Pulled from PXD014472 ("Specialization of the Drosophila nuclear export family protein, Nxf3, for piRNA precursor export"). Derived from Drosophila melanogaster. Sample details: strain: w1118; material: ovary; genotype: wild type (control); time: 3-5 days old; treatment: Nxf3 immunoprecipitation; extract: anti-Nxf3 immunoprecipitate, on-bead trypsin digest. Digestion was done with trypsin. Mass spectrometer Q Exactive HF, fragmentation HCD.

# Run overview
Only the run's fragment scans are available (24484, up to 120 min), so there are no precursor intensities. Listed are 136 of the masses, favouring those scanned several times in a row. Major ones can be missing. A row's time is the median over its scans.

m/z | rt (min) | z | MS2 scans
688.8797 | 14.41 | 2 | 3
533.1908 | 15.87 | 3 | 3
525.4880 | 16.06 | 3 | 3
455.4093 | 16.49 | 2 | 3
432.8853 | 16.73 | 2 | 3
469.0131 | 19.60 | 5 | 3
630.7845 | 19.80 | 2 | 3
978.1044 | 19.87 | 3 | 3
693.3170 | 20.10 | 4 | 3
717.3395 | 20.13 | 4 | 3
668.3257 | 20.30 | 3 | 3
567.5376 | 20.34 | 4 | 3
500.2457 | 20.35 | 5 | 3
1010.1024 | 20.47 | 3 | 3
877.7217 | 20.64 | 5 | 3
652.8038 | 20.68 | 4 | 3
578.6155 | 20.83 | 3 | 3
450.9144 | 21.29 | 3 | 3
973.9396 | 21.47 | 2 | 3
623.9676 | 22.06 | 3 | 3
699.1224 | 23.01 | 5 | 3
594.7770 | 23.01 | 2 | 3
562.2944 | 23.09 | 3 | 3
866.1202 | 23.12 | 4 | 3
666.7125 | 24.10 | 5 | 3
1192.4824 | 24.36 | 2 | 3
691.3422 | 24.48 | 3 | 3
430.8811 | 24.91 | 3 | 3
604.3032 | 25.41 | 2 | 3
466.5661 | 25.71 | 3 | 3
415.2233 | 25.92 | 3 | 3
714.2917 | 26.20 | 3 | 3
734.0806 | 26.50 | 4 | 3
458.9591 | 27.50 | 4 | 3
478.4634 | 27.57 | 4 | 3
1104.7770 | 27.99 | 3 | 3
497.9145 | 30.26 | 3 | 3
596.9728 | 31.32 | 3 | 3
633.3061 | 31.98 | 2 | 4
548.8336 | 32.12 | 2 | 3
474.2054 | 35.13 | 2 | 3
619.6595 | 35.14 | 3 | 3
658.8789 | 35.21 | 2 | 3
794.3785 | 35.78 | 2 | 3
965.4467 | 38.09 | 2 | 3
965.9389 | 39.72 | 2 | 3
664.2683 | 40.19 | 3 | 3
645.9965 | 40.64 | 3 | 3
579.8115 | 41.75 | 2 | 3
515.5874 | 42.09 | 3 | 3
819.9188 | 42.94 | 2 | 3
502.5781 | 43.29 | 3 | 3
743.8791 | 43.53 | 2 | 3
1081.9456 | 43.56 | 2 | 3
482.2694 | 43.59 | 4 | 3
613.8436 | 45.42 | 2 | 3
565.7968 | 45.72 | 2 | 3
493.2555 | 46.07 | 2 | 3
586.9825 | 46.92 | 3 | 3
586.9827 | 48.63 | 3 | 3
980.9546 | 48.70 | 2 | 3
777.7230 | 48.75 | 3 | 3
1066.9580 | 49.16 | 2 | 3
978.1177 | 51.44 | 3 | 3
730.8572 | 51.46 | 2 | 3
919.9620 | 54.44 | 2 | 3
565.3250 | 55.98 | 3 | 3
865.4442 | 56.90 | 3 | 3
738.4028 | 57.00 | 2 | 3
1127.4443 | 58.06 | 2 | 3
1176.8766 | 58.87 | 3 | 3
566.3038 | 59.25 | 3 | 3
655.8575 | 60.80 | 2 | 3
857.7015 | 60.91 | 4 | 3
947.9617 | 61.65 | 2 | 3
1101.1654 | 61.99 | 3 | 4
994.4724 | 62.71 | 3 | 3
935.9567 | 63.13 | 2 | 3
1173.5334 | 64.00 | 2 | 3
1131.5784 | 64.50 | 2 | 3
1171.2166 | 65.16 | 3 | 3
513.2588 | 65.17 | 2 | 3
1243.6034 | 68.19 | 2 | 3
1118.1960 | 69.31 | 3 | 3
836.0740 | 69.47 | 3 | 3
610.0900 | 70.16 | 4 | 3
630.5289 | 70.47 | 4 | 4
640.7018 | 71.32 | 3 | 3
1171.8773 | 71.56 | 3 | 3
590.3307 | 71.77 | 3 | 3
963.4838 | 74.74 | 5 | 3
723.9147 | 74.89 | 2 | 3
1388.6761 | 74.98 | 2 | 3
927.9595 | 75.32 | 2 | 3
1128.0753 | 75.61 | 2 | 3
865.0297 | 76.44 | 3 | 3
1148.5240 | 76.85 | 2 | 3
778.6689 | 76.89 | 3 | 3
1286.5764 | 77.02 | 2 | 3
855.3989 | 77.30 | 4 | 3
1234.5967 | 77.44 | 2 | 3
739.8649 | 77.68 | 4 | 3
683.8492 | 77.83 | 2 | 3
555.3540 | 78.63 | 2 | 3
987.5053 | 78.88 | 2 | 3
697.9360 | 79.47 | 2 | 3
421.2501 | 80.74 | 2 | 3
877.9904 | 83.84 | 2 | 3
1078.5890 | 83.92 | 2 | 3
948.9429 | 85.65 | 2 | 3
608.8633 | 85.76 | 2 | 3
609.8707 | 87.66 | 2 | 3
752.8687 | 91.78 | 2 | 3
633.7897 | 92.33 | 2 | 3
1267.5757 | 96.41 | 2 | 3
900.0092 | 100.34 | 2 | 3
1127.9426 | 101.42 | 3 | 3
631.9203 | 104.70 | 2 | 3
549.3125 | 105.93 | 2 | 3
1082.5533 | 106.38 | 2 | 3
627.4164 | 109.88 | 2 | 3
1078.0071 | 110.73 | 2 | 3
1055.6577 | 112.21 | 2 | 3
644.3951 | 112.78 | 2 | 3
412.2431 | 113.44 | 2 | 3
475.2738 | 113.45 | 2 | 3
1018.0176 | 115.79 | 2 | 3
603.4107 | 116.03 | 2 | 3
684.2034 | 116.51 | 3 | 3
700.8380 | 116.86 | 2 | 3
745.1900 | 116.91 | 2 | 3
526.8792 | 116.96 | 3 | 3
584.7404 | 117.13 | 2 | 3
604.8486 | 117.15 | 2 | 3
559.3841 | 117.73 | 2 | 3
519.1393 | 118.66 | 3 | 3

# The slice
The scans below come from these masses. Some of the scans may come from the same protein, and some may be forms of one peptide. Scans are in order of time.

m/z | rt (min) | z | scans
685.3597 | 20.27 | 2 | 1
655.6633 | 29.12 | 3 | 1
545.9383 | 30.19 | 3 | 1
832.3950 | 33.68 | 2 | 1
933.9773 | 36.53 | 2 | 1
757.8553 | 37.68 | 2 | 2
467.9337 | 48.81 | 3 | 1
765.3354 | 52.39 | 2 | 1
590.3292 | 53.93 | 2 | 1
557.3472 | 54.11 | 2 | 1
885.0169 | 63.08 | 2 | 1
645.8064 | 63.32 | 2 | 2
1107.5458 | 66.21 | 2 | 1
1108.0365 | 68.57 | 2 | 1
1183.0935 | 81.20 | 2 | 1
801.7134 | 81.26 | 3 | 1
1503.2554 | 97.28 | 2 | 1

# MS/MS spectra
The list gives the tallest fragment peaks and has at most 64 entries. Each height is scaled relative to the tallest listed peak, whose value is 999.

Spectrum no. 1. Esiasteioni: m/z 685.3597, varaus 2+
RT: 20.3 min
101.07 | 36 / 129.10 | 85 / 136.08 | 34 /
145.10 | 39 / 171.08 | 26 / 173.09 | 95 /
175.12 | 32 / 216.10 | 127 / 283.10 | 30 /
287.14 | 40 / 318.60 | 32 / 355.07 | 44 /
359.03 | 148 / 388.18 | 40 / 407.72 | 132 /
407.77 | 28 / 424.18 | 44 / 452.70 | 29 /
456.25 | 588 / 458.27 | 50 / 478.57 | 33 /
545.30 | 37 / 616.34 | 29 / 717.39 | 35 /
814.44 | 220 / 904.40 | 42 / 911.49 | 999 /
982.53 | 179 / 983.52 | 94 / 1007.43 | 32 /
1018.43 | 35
Fragment assignments:
175.12 y1 +R
458.27 y4 +PSV
545.30 y5 +S
616.34 y6 +A
717.39 y7 +T
814.44 y8 +P
407.72 y8(2+)
911.49 y9 +P
456.25 y9(2+)
982.53 y10 +A
173.09 b2 +AT
388.18 b4 +SQ
145.10 a2
216.10 int SQ
287.14 int SQA
101.07 Imm-Q
Best hit: ATSQAPPTASPSVR (secure)
Source protein: Protein ELYS homolog (Elys, Q9VWE6)

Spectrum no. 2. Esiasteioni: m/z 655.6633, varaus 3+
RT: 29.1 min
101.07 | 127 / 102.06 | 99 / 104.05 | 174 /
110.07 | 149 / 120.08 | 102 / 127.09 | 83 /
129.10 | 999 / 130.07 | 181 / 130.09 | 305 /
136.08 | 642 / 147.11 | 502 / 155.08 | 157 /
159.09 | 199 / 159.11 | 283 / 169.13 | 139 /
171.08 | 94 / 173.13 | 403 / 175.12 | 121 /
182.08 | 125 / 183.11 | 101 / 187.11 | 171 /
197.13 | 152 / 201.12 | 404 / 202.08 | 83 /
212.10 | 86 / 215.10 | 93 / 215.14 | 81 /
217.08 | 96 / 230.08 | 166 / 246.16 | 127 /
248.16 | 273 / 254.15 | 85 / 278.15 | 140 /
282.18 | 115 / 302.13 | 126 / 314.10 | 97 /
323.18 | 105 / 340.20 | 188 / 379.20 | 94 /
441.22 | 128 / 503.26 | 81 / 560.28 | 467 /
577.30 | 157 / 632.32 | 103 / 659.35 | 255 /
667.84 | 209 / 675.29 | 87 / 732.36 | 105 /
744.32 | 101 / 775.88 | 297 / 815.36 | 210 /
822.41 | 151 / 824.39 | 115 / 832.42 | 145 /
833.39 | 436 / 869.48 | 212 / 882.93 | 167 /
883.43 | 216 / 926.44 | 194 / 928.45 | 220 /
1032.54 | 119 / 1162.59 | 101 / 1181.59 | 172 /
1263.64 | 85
Fragment assignments:
147.11 y1 +K
248.16 y2 +T
379.20 y3 +M
577.30 y5 +PT
832.42 y8 +PGT
1162.59 y11 +SSR
1263.64 y12 +T
632.32 y12(2+)
667.84 y13(2+) +A
732.36 y14(2+) +E
775.88 y15(2+) +S
833.39 y16(2+) +D
882.93 y17(2+) +V
926.44 y18(2+) +S
201.12 b2 +LS
129.10 y1-H2O
130.09 y1-NH3
560.28 y5-NH3
824.39 y16-H2O(2+)
183.11 b2-H2O
282.18 b3-H2O
173.13 a2
127.09 int PG-CO
155.08 int PG
159.11 int SV-CO
187.11 int SV
215.10 int VD
217.08 int SE
302.13 int SVD
102.06 Imm-E
104.05 Imm-M
883.43 y17(2+) M+1
Best hit: LSVDSEATSSRPGTPTMTK (secure)
Source protein: Protein ELYS homolog (Elys, Q9VWE6)

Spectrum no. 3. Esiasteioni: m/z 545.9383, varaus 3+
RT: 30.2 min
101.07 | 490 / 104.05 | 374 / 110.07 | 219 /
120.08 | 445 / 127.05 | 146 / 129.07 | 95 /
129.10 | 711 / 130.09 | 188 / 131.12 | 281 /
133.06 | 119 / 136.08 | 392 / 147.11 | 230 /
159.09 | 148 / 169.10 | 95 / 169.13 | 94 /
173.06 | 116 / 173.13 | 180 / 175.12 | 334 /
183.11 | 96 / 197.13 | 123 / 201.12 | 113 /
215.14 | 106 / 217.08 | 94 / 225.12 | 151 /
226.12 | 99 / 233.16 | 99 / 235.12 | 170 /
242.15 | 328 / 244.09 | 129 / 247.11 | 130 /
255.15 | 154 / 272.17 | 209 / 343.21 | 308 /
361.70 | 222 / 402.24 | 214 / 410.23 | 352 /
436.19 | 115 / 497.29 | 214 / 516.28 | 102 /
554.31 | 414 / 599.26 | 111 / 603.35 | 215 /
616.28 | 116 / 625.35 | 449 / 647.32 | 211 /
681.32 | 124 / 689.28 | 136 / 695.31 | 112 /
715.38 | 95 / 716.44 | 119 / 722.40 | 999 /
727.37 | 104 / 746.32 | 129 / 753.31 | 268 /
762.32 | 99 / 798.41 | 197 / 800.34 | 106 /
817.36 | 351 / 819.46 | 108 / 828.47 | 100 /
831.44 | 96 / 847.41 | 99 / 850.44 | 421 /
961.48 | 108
Fragment assignments:
175.12 y1 +R
272.17 y2 +P
497.29 y4 +PQ
554.31 y5 +G
625.35 y6 +A
722.40 y7 +P
361.70 y7(2+)
819.46 y8 +P
410.23 y8(2+)
436.19 b4
599.26 b5 +Y
746.32 b6 +F
817.36 b7 +A
255.15 y2-NH3
800.34 b7-NH3
226.12 int PAG
101.07 Imm-Q
110.07 Imm-H
120.08 Imm-F
136.08 Imm-Y
Best hit: NSPHYFAPPAGPQPR (secure)
Source protein: Protein ELYS homolog (Elys, Q9VWE6)

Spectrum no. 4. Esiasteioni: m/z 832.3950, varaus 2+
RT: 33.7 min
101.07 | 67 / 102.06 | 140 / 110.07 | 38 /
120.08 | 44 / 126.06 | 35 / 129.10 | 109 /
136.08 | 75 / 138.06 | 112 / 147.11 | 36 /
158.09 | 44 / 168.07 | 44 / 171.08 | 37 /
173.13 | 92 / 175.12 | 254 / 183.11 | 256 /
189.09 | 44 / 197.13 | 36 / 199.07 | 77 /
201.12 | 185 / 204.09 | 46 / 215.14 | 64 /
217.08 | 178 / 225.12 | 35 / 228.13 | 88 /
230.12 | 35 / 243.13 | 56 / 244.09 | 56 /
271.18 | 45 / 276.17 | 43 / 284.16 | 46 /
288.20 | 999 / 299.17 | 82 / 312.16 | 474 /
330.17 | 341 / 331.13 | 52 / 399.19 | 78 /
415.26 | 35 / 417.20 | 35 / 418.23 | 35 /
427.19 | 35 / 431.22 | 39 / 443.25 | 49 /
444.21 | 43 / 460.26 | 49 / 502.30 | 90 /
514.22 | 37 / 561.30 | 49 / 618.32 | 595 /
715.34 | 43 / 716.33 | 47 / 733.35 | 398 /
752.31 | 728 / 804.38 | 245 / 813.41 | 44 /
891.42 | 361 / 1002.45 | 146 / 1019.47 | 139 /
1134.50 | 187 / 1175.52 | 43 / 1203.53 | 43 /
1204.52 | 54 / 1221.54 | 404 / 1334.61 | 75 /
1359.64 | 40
Fragment assignments:
175.12 y1 +R
288.20 y2 +L
460.26 y4 +GD
561.30 y5 +T
618.32 y6 +G
733.35 y7 +N[Deamidated]
804.38 y8 +A
891.42 y9 +S
1019.47 y10 +Q
1134.50 y11 +D
1221.54 y12 +S
1334.61 y13 +L
201.12 b2 +IS
330.17 b3 +E
443.25 b4 +L
158.09 y1-NH3
271.18 y2-NH3
715.34 y7-H2O
1002.45 y10-NH3
1203.53 y12-H2O
183.11 b2-H2O
312.16 b3-H2O
173.13 a2
415.26 a4
189.09 int SE-CO
199.07 int SE-H2O
215.14 int EL-CO
217.08 int SE
225.12 int EL-H2O
243.13 int EL
244.09 int DQ
331.13 int SDQ
417.20 int SELS
444.21 int LSDQ
101.07 Imm-Q
102.06 Imm-E
1204.52 y12-H2O M+1
Best hit: ISELSDQSAN[Deamidated]GTGDLR (secure)
Source protein: Protein ELYS homolog (Elys, Q9VWE6)

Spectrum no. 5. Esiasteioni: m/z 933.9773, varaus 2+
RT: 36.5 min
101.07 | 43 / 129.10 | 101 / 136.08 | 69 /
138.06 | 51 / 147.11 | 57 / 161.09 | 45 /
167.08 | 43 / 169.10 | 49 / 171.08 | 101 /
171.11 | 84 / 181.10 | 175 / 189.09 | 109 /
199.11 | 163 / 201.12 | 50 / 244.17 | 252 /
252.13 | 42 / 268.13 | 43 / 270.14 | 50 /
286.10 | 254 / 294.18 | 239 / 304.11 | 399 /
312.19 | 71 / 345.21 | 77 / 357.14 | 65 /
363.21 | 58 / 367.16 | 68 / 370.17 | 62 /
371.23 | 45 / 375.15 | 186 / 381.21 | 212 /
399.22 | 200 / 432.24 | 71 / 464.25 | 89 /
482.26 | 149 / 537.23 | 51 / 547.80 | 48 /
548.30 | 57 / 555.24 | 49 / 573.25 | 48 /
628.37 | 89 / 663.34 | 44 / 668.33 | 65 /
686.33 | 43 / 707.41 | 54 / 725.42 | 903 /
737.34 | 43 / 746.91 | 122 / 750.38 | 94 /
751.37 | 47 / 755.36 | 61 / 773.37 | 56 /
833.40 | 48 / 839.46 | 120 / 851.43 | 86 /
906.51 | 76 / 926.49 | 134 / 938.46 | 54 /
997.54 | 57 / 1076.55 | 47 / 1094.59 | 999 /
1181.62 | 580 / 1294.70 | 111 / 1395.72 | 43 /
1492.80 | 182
Fragment assignments:
147.11 y1 +K
244.17 y2 +P
345.21 y3 +T
432.24 y4 +S
628.37 y6 +PV
725.42 y7 +P
839.46 y8 +N
926.49 y9 +S
997.54 y10 +A
1094.59 y11 +P
547.80 y11(2+)
1181.62 y12 +S
1294.70 y13 +L
1492.80 y15 +PT
746.91 y15(2+)
189.09 b2 +ST
304.11 b3 +D
375.15 b4 +A
573.25 b6 +PT
686.33 b7 +L
773.37 b8 +S
129.10 y1-H2O
707.41 y7-H2O
171.08 b2-H2O
286.10 b3-H2O
357.14 b4-H2O
555.24 b6-H2O
668.33 b7-H2O
755.36 b8-H2O
161.09 a2
169.10 int AP
171.11 int PT-CO
181.10 int PT-H2O
199.11 int PT
201.12 int LS
252.13 int APT-H2O
270.14 int APT
294.18 int PPV
312.19 int PTL
370.17 int PASN
381.21 int PPVS
399.22 int PTLS
482.26 int PPVST
548.30 y11(2+) M+1
Best hit: STDAPTLSPASNPPVSTPK (secure)
Source protein: Protein ELYS homolog (Elys, Q9VWE6)

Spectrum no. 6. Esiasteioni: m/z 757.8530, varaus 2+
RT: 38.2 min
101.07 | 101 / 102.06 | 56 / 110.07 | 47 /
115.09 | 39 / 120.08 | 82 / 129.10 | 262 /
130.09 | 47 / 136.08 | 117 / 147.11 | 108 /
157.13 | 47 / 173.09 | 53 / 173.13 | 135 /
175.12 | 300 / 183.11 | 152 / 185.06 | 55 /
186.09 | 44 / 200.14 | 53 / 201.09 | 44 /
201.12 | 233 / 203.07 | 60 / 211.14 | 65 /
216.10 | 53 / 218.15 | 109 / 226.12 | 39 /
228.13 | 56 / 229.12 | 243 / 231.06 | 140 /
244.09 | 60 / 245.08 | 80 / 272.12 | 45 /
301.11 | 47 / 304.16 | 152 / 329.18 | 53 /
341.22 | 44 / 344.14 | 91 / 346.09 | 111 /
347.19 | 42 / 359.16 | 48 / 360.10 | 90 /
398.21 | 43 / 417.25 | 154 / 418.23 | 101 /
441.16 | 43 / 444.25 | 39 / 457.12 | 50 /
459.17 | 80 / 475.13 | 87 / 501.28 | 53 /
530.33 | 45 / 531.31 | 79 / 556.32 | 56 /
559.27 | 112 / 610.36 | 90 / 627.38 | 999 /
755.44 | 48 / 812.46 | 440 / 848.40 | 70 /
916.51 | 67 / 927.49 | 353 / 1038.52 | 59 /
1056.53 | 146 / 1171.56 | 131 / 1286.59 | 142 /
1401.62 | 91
Fragment assignments:
175.12 y1 +R
304.16 y2 +E
417.25 y3 +L
530.33 y4 +L
627.38 y5 +P
755.44 y6 +Q
812.46 y7 +G
927.49 y8 +D
1056.53 y9 +E
1171.56 y10 +D
1286.59 y11 +D
1401.62 y12 +D
229.12 b2 +LD
344.14 b3 +D
459.17 b4 +D
610.36 y5-NH3
1038.52 y9-H2O
441.16 b4-H2O
201.12 a2
186.09 int GQ
203.07 int DD-CO
211.14 int PL
226.12 int QP
231.06 int DD
245.08 int DE
301.11 int DGQ
346.09 int DDD
360.10 int DDE
475.13 int DDDE
101.07 Imm-Q
102.06 Imm-E
Best hit: LDDDEDGQPLLER (secure)
Source protein: Protein ELYS homolog (Elys, Q9VWE6)

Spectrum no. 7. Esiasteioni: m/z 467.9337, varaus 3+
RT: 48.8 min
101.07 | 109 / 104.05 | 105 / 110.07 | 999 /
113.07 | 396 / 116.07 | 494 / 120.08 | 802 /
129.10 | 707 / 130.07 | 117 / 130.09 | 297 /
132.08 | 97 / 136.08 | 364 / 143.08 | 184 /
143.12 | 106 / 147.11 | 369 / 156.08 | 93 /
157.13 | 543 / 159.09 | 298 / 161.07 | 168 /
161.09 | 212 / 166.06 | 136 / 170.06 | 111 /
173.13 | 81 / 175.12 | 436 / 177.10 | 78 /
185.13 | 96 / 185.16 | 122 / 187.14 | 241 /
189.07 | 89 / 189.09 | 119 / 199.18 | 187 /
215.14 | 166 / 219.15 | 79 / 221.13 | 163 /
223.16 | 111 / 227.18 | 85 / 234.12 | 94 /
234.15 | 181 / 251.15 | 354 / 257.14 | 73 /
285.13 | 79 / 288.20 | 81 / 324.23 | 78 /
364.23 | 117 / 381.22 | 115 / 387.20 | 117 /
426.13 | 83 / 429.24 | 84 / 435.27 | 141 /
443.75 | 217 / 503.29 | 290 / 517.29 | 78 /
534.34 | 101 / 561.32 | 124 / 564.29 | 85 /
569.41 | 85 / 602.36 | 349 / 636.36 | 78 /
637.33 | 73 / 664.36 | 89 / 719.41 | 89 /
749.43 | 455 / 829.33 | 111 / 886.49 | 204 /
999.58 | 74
Fragment assignments:
175.12 y1 +R
503.29 y4 +SLQ
602.36 y5 +V
749.43 y6 +F
886.49 y7 +H
443.75 y7(2+)
999.58 y8 +L
189.09 b2 +ST
161.09 a2
364.23 int ILH
101.07 Imm-Q
110.07 Imm-H
120.08 Imm-F
Best hit: STTILHFVSLQR (secure)
Source protein: Protein ELYS homolog (Elys, Q9VWE6)

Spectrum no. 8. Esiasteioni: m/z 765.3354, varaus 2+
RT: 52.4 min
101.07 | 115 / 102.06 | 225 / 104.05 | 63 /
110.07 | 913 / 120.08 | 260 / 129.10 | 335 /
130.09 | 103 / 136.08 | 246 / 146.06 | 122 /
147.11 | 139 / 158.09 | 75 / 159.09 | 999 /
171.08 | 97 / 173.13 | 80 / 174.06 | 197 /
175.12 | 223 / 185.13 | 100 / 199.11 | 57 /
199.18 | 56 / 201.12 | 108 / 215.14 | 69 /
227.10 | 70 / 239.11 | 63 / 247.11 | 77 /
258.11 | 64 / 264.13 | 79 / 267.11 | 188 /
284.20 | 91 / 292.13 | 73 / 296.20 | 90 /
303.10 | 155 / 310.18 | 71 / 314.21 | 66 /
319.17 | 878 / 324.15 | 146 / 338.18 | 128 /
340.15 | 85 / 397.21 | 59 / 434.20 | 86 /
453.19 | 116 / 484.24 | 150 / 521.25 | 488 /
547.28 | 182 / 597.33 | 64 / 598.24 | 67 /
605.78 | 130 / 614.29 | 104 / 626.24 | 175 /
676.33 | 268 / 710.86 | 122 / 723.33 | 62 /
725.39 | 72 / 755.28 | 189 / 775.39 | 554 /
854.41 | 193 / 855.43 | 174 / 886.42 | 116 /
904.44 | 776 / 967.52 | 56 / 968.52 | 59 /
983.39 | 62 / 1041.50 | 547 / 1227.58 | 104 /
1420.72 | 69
Fragment assignments:
175.12 y1 +R
319.17 y3 +GS
434.20 y4 +D
547.28 y5 +L
676.33 y6 +E
775.39 y7 +V
904.44 y8 +E
1041.50 y9 +H
521.25 y9(2+)
1227.58 y10 +W
614.29 y10(2+)
174.06 b1 +[Acetyl]-M
303.10 b2 +E
626.24 b4 +WH
755.28 b5 +E
983.39 b7 +VE
158.09 y1-NH3
886.42 y8-H2O
605.78 y10-NH3(2+)
146.06 a1
239.11 int HE-CO
267.11 int HE
324.15 int WH
453.19 int EWH
102.06 Imm-E
104.05 Imm-M
110.07 Imm-H
159.09 Imm-W
Best hit: [Acetyl]-MEWHEVELDGSR (probable)
Source protein: Protein ELYS homolog (Elys, Q9VWE6)

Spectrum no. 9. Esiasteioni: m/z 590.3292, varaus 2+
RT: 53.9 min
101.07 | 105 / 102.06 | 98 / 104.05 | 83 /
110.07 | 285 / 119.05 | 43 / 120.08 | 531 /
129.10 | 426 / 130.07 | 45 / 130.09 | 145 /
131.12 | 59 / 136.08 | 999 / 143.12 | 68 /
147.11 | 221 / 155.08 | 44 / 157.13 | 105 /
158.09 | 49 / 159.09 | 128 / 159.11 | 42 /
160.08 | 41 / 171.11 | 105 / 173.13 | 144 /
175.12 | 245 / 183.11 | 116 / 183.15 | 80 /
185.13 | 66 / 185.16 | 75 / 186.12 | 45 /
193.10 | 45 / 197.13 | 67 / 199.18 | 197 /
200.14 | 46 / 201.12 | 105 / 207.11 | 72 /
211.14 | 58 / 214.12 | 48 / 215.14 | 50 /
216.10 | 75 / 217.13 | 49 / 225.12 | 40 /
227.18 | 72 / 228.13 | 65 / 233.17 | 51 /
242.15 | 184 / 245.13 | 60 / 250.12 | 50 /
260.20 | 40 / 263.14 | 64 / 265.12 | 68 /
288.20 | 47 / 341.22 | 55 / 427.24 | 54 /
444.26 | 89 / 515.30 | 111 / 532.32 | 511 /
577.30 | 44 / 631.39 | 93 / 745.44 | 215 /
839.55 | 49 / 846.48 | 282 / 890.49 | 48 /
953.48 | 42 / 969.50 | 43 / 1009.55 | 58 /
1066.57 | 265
Fragment assignments:
175.12 y1 +R
288.20 y2 +L
532.32 y4 +PF
631.39 y5 +V
745.44 y6 +N
846.48 y7 +T
1009.55 y8 +Y
1066.57 y9 +G
171.11 b2 +IG
158.09 y1-NH3
515.30 y4-NH3
143.12 a2
186.12 int NV-CO
197.13 int VP
214.12 int NV
216.10 int TN
217.13 int PF-CO
245.13 int PF
265.12 int YT
120.08 Imm-F
136.08 Imm-Y
Best hit: IGYTNVPFLR (secure)
Source protein: Protein ELYS homolog (Elys, Q9VWE6)

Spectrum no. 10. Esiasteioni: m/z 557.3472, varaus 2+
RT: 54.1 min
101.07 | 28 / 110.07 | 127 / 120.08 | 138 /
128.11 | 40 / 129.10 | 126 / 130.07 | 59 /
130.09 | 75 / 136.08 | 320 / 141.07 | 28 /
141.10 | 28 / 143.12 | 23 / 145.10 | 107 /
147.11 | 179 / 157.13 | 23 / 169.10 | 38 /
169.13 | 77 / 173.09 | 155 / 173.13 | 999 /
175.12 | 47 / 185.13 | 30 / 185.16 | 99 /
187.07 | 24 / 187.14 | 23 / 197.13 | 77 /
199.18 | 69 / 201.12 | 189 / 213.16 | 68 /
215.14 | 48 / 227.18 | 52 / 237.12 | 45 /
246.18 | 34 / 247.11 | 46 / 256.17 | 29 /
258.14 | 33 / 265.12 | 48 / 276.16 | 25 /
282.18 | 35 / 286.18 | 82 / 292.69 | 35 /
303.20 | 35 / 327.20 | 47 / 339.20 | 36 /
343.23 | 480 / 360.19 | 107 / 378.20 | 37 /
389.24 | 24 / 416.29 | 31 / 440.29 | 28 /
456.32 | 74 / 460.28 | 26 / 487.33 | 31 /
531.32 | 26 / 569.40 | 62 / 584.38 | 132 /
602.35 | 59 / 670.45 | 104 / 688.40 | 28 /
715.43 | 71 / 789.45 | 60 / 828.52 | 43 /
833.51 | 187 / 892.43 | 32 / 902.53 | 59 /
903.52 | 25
Fragment assignments:
147.11 y1 +K
276.16 y2 +E
389.24 y3 +I
460.28 y4 +A
531.32 y5 +A
602.35 y6 +A
715.43 y7 +L
828.52 y8 +L
173.09 b2 +TA
286.18 b3 +L
129.10 y1-H2O
130.09 y1-NH3
258.14 y2-H2O
145.10 a2
Best hit: TALLLAAAIEK (secure)
Source protein: Tropomodulin, isoform N (tmod, A0A0B4K6N4)

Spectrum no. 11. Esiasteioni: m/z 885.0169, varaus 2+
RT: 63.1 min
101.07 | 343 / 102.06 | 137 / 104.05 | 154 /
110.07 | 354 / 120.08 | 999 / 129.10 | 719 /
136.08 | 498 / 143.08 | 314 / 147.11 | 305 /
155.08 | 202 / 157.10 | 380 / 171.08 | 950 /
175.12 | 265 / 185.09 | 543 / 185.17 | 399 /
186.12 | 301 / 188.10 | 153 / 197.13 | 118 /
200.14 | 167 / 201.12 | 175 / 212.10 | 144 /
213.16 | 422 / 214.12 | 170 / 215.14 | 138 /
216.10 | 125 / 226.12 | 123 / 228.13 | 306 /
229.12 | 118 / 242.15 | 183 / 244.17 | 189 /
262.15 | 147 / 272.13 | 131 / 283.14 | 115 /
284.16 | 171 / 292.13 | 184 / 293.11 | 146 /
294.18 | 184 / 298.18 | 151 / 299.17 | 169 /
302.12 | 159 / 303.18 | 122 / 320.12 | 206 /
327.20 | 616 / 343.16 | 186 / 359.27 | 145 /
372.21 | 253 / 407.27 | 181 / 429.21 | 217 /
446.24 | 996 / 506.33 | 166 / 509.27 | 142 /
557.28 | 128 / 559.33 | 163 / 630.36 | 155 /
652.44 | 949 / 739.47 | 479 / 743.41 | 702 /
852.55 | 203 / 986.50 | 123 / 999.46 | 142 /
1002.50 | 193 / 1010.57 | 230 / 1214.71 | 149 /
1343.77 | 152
Fragment assignments:
147.11 y1 +K
359.27 y3 +IV
652.44 y6 +PPV
739.47 y7 +S
852.55 y8 +I
1214.71 y11 +TNF
213.16 b2 +VL
327.20 b3 +N
129.10 y1-H2O
185.17 a2
294.18 int PPV
298.18 int ISP
343.16 int NVE
407.27 int PPVI
506.33 int PPVIV
102.06 Imm-E
120.08 Imm-F
Best hit: VLNVETNFISPPVIVK (secure)
Source protein: Tropomodulin, isoform N (tmod, A0A0B4K6N4)

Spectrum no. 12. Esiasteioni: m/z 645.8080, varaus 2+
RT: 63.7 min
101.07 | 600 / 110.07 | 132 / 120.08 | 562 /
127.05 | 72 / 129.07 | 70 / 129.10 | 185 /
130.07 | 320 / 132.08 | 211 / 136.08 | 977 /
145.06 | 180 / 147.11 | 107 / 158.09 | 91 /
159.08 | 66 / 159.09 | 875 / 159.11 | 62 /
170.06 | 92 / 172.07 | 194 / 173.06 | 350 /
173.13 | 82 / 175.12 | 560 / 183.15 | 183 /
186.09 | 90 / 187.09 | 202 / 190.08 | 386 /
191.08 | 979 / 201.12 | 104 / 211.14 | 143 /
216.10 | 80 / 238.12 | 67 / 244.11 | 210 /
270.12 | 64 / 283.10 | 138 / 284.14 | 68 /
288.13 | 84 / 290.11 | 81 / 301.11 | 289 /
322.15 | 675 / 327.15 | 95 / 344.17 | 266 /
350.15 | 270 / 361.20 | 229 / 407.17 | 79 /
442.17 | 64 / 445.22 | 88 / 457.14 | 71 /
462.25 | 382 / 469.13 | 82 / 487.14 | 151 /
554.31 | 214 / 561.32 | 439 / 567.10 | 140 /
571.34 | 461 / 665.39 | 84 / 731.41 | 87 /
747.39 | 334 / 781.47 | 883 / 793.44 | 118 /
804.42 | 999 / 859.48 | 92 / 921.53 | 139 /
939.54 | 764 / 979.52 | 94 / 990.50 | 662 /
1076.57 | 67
Fragment assignments:
175.12 y1 +R
361.20 y2 +W
462.25 y3 +T
561.32 y4 +V
747.39 y5 +W
804.42 y6 +G
990.50 y7 +W
173.06 b2 +DG
301.11 b3 +Q
158.09 y1-NH3
344.17 y2-NH3
445.22 y3-NH3
283.10 b3-H2O
145.06 a2
101.07 Imm-Q
159.09 Imm-W
Best hit: DGQWGWVTWR (secure)
Source protein: Protein ELYS homolog (Elys, Q9VWE6)
Probable second peptide in the scan: YWGTPIPIWR (2+), giving b2 350.15, b3 407.17, y4 571.34, y6 781.47, y8 939.54

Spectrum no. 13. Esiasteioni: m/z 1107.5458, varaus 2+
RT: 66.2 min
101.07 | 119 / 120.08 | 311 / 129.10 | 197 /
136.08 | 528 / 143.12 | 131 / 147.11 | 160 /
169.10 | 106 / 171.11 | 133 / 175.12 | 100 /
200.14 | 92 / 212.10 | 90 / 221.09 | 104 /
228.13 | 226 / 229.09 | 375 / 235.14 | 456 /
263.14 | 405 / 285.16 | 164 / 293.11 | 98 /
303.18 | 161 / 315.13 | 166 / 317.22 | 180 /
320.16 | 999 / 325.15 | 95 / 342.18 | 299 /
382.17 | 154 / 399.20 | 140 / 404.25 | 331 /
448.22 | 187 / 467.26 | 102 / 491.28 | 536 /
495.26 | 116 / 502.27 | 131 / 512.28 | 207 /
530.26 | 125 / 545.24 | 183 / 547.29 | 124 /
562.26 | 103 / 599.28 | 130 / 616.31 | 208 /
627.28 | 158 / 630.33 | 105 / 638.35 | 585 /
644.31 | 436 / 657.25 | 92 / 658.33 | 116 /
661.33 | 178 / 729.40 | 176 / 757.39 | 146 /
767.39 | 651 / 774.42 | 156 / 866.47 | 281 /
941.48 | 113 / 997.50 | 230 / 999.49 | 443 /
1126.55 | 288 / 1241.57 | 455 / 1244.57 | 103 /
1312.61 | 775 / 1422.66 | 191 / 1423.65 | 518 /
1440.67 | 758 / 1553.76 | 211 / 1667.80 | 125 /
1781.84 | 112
Fragment assignments:
147.11 y1 +K
317.22 y3 +GL
404.25 y4 +S
491.28 y5 +S
638.35 y6 +F
767.39 y7 +E
866.47 y8 +V
997.50 y9 +M
1126.55 y10 +E
1241.57 y11 +D
1312.61 y12 +A
1440.67 y13 +Q
1553.76 y14 +I
1667.80 y15 +N
1781.84 y16 +N
263.14 b2 +VY
320.16 b3 +G
547.29 b5 +LN
661.33 b6 +N
774.42 b7 +I
129.10 y1-H2O
1422.66 y13-H2O
1423.65 y13-NH3
530.26 b5-NH3
644.31 b6-NH3
757.39 b7-NH3
235.14 a2
143.12 int GL-CO
171.11 int GL
200.14 int LN-CO
221.09 int YG
228.13 int LN
229.09 int NN
285.16 int GLN
315.13 int QAD
342.18 int LNN
399.20 int GLNN
448.22 int YGLN
101.07 Imm-Q
120.08 Imm-F
136.08 Imm-Y
Best hit: VYGLNNIQADEMVEFSSGLK (secure)
Source protein: ATP synthase subunit alpha, mitochondrial (blw, P35381)

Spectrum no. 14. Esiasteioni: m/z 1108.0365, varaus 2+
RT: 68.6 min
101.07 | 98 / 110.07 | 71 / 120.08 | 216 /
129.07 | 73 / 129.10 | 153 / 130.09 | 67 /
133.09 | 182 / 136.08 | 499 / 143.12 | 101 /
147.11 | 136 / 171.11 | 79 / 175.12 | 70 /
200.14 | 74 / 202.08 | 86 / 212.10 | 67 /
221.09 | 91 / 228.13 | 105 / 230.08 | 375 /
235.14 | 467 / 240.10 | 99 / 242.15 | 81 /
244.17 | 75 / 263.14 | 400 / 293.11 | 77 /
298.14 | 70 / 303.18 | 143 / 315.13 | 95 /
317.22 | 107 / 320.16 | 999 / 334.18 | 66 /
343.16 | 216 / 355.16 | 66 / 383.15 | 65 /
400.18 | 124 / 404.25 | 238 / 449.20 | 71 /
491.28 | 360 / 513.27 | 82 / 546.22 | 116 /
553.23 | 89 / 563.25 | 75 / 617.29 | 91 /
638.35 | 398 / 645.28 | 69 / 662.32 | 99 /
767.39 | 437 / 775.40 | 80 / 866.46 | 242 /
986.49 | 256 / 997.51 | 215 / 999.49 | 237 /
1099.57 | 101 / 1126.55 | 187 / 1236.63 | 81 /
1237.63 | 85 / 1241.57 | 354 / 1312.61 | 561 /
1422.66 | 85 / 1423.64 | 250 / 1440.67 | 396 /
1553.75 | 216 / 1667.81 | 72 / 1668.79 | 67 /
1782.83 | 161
Relative to scan 13, the neutral mass is about 0.98 Da heavier. Recurring here: that scan's y8, y9, y10, y11, y12, y13, y14 and y15. Shifted by that mass: that scan's b6 to 662.32, b7 to 775.40, y16 to 1782.83.
Fragment assignments:
147.11 y1 +K
317.22 y3 +GL
404.25 y4 +S
491.28 y5 +S
638.35 y6 +F
767.39 y7 +E
866.46 y8 +V
997.51 y9 +M
1126.55 y10 +E
1241.57 y11 +D
1312.61 y12 +A
1440.67 y13 +Q
1553.75 y14 +I
1667.81 y15 +N
1782.83 y16 +N[Deamidated]
263.14 b2 +VY
320.16 b3 +G
662.32 b6 +LN[Deamidated]N
775.40 b7 +I
129.10 y1-H2O
130.09 y1-NH3
1422.66 y13-H2O
1423.64 y13-NH3
645.28 b6-NH3
235.14 a2
143.12 int GL-CO
171.11 int GL
200.14 int NI-CO
202.08 int N[Deamidated]N-CO
221.09 int YG
228.13 int NI
230.08 int N[Deamidated]N
242.15 int IQ
315.13 int QAD
334.18 int YGL
343.16 int LN[Deamidated]N
400.18 int GLN[Deamidated]N
449.20 int YGLN[Deamidated]
101.07 Imm-Q
120.08 Imm-F
136.08 Imm-Y
Best hit: VYGLN[Deamidated]NIQADEMVEFSSGLK (uncertain); VYGLNN[Deamidated]IQADEMVEFSSGLK (uncertain)
Too few site-determining ions to place the modification firmly.
Source protein: ATP synthase subunit alpha, mitochondrial (blw, P35381)

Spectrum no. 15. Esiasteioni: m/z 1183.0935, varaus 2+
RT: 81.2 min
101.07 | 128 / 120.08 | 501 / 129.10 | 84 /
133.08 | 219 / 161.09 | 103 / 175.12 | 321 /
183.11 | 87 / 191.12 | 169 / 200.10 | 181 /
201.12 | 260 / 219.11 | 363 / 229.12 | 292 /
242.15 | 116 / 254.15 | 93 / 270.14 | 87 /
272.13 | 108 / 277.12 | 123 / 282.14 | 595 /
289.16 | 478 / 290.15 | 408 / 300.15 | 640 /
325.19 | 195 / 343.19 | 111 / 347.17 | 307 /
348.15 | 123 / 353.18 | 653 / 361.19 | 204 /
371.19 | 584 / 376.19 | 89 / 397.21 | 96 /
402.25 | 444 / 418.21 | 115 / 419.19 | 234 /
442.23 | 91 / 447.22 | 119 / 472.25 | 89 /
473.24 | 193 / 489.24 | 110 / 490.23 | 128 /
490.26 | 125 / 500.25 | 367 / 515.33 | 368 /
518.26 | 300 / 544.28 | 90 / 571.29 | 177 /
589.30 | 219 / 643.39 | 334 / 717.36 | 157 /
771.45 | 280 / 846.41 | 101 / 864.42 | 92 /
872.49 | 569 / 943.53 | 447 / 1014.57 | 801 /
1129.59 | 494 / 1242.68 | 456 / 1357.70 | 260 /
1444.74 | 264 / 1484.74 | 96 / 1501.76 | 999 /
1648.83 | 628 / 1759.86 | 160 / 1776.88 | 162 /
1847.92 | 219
Fragment assignments:
175.12 y1 +R
289.16 y2 +N
402.25 y3 +L
515.33 y4 +L
643.39 y5 +Q
771.45 y6 +Q
872.49 y7 +T
943.53 y8 +A
1014.57 y9 +A
1129.59 y10 +D
1242.68 y11 +L
1357.70 y12 +D
1444.74 y13 +S
1501.76 y14 +G
1648.83 y15 +F
1776.88 y16 +Q
1847.92 y17 +A
229.12 b2 +EV
300.15 b3 +A
371.19 b4 +A
518.26 b5 +F
589.30 b6 +A
717.36 b7 +Q
864.42 b8 +F
1484.74 y14-NH3
1759.86 y16-NH3
282.14 b3-H2O
353.18 b4-H2O
500.25 b5-H2O
571.29 b6-H2O
846.41 b8-H2O
201.12 a2
343.19 a4
490.26 a5
191.12 int AF-CO
200.10 int AQ
219.11 int AF
242.15 int QL
290.15 int AAF
347.17 int FAQ
361.19 int AAFA
418.21 int AFAQ
101.07 Imm-Q
120.08 Imm-F
Best hit: EVAAFAQFGSDLDAATQQLLNR (secure)
Source protein: ATP synthase subunit alpha, mitochondrial (blw, P35381)

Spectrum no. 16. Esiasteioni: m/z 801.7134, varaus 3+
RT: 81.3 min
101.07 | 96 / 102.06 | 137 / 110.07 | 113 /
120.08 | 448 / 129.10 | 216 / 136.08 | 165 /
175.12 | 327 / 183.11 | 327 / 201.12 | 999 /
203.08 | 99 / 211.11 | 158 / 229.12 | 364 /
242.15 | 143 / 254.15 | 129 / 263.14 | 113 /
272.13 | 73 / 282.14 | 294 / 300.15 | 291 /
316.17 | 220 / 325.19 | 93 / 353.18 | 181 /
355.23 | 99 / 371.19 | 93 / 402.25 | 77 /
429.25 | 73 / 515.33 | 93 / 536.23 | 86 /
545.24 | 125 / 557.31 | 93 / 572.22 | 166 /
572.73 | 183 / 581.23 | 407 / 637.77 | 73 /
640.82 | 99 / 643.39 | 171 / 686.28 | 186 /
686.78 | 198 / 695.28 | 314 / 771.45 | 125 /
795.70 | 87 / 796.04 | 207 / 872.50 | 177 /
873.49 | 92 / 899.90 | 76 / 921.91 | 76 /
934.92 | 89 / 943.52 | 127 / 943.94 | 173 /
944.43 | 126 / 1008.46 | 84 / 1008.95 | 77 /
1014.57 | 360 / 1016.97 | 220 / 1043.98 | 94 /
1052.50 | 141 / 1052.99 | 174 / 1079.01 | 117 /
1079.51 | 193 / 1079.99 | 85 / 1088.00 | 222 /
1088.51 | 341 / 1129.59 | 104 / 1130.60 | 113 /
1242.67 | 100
Compared with scan 15, the neutral mass is about 37.95 Da heavier. Recurring here: that scan's y4, y5, y6, y7, y8, y9, y10 and y11.
Fragment assignments:
175.12 y1 +R
402.25 y3 +LN
515.33 y4 +L
643.39 y5 +Q
771.45 y6 +Q
872.50 y7 +T
943.52 y8 +A
1014.57 y9 +A
1129.59 y10 +D
1242.67 y11 +L
1016.97 y18(2+)
1052.50 y19(2+) +A
1088.00 y20(2+) +A
229.12 b2 +EV
300.15 b3 +A
371.19 b4 +A
1008.46 b10
272.13 y2-NH3
934.92 y17-NH3(2+)
1043.98 y19-NH3(2+)
1079.01 y20-H2O(2+)
1079.51 y20-NH3(2+)
211.11 b2-H2O
282.14 b3-H2O
353.18 b4-H2O
102.06 a1
201.12 a2
795.70 p-H2O(3+)
796.04 p-NH3(3+)
242.15 int QL
355.23 int QLL
101.07 Imm-Q
120.08 Imm-F
1088.51 y20(2+) M+1
1130.60 y10 M+1
Best hit: EVAAFAQFGSDLDAATQQLLNR with a calcium ion in place of two protons (+37.947 Da) (unlocalised) (probable)
Source protein: ATP synthase subunit alpha, mitochondrial (blw, P35381)

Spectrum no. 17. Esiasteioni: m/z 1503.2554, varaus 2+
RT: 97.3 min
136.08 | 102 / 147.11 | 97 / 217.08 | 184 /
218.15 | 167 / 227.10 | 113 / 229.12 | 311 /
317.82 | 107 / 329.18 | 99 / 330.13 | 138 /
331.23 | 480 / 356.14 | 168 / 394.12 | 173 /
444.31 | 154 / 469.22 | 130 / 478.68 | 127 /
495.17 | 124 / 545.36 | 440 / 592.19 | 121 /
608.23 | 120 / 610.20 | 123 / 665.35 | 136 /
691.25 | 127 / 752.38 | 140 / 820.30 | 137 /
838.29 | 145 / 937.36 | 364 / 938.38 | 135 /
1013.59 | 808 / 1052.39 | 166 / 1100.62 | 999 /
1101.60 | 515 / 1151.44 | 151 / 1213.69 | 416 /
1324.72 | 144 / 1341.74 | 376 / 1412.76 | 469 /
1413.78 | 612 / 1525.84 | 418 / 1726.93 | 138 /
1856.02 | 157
Fragment assignments:
147.11 y1 +K
218.15 y2 +A
331.23 y3 +L
444.31 y4 +I
545.36 y5 +T
1013.59 y9
1100.62 y10 +S
1213.69 y11 +L
1341.74 y12 +Q
1412.76 y13 +A
229.12 b2 +DL
838.29 b7
937.36 b8 +V
1052.39 b9 +D
1324.72 y12-NH3
820.30 b7-H2O
217.08 int SE
227.10 int PE
329.18 int QLS
330.13 int DDV
356.14 int PEE
394.12 int YDD
469.22 int PEEI
136.08 Imm-Y
1413.78 y13 M+1
Best hit: DLSEYDDVDVESLLAQLSPEEITILAK (probable)
Source protein: Tropomodulin, isoform N (tmod, A0A0B4K6N4)

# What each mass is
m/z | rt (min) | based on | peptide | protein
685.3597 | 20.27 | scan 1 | ATSQAPPTASPSVR | Elys
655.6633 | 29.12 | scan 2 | LSVDSEATSSRPGTPTMTK | Elys
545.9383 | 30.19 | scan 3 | NSPHYFAPPAGPQPR | Elys
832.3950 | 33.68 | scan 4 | ISELSDQSAN[Deamidated]GTGDLR | Elys
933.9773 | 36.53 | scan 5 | STDAPTLSPASNPPVSTPK | Elys
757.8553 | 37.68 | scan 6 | LDDDEDGQPLLER | Elys
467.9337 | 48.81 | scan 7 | STTILHFVSLQR | Elys
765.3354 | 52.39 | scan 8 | [Acetyl]-MEWHEVELDGSR | Elys
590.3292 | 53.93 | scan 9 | IGYTNVPFLR | Elys
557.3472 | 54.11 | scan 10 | TALLLAAAIEK | tmod
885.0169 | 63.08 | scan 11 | VLNVETNFISPPVIVK | tmod
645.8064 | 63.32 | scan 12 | DGQWGWVTWR | Elys
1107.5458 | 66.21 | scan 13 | VYGLNNIQADEMVEFSSGLK | blw
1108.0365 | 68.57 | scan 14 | VYGLN[Deamidated]NIQADEMVEFSSGLK (site uncertain) | blw
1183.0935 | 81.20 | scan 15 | EVAAFAQFGSDLDAATQQLLNR | blw
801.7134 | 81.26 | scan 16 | EVAAFAQFGSDLDAATQQLLNR with a calcium ion in place of two protons (+37.947 Da) (unlocalised) | blw
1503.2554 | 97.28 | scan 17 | DLSEYDDVDVESLLAQLSPEEITILAK | tmod

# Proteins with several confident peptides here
- Scans 1, 2, 3, 4, 5, 6, 7, 8, 9 and 12: 10 peptides of Protein ELYS homolog (Elys, Q9VWE6). These scans cover residues 1-12, 44-53, 450-461, 868-880, 1039-1048, 1273-1287, 1899-1917, 1949-1967, 1973-1986 and 2061-2076 of its 2111 residues.
- Scans 10, 11 and 17: 3 peptides of Tropomodulin, isoform N (tmod, A0A0B4K6N4). These scans cover residues 94-120, 330-340 and 346-361 of its 567 residues.
- Scans 13, 14, 15 and 16: 2 peptides of ATP synthase subunit alpha, mitochondrial (blw, P35381). These scans cover residues 83-102 and 441-462 of its 552 residues.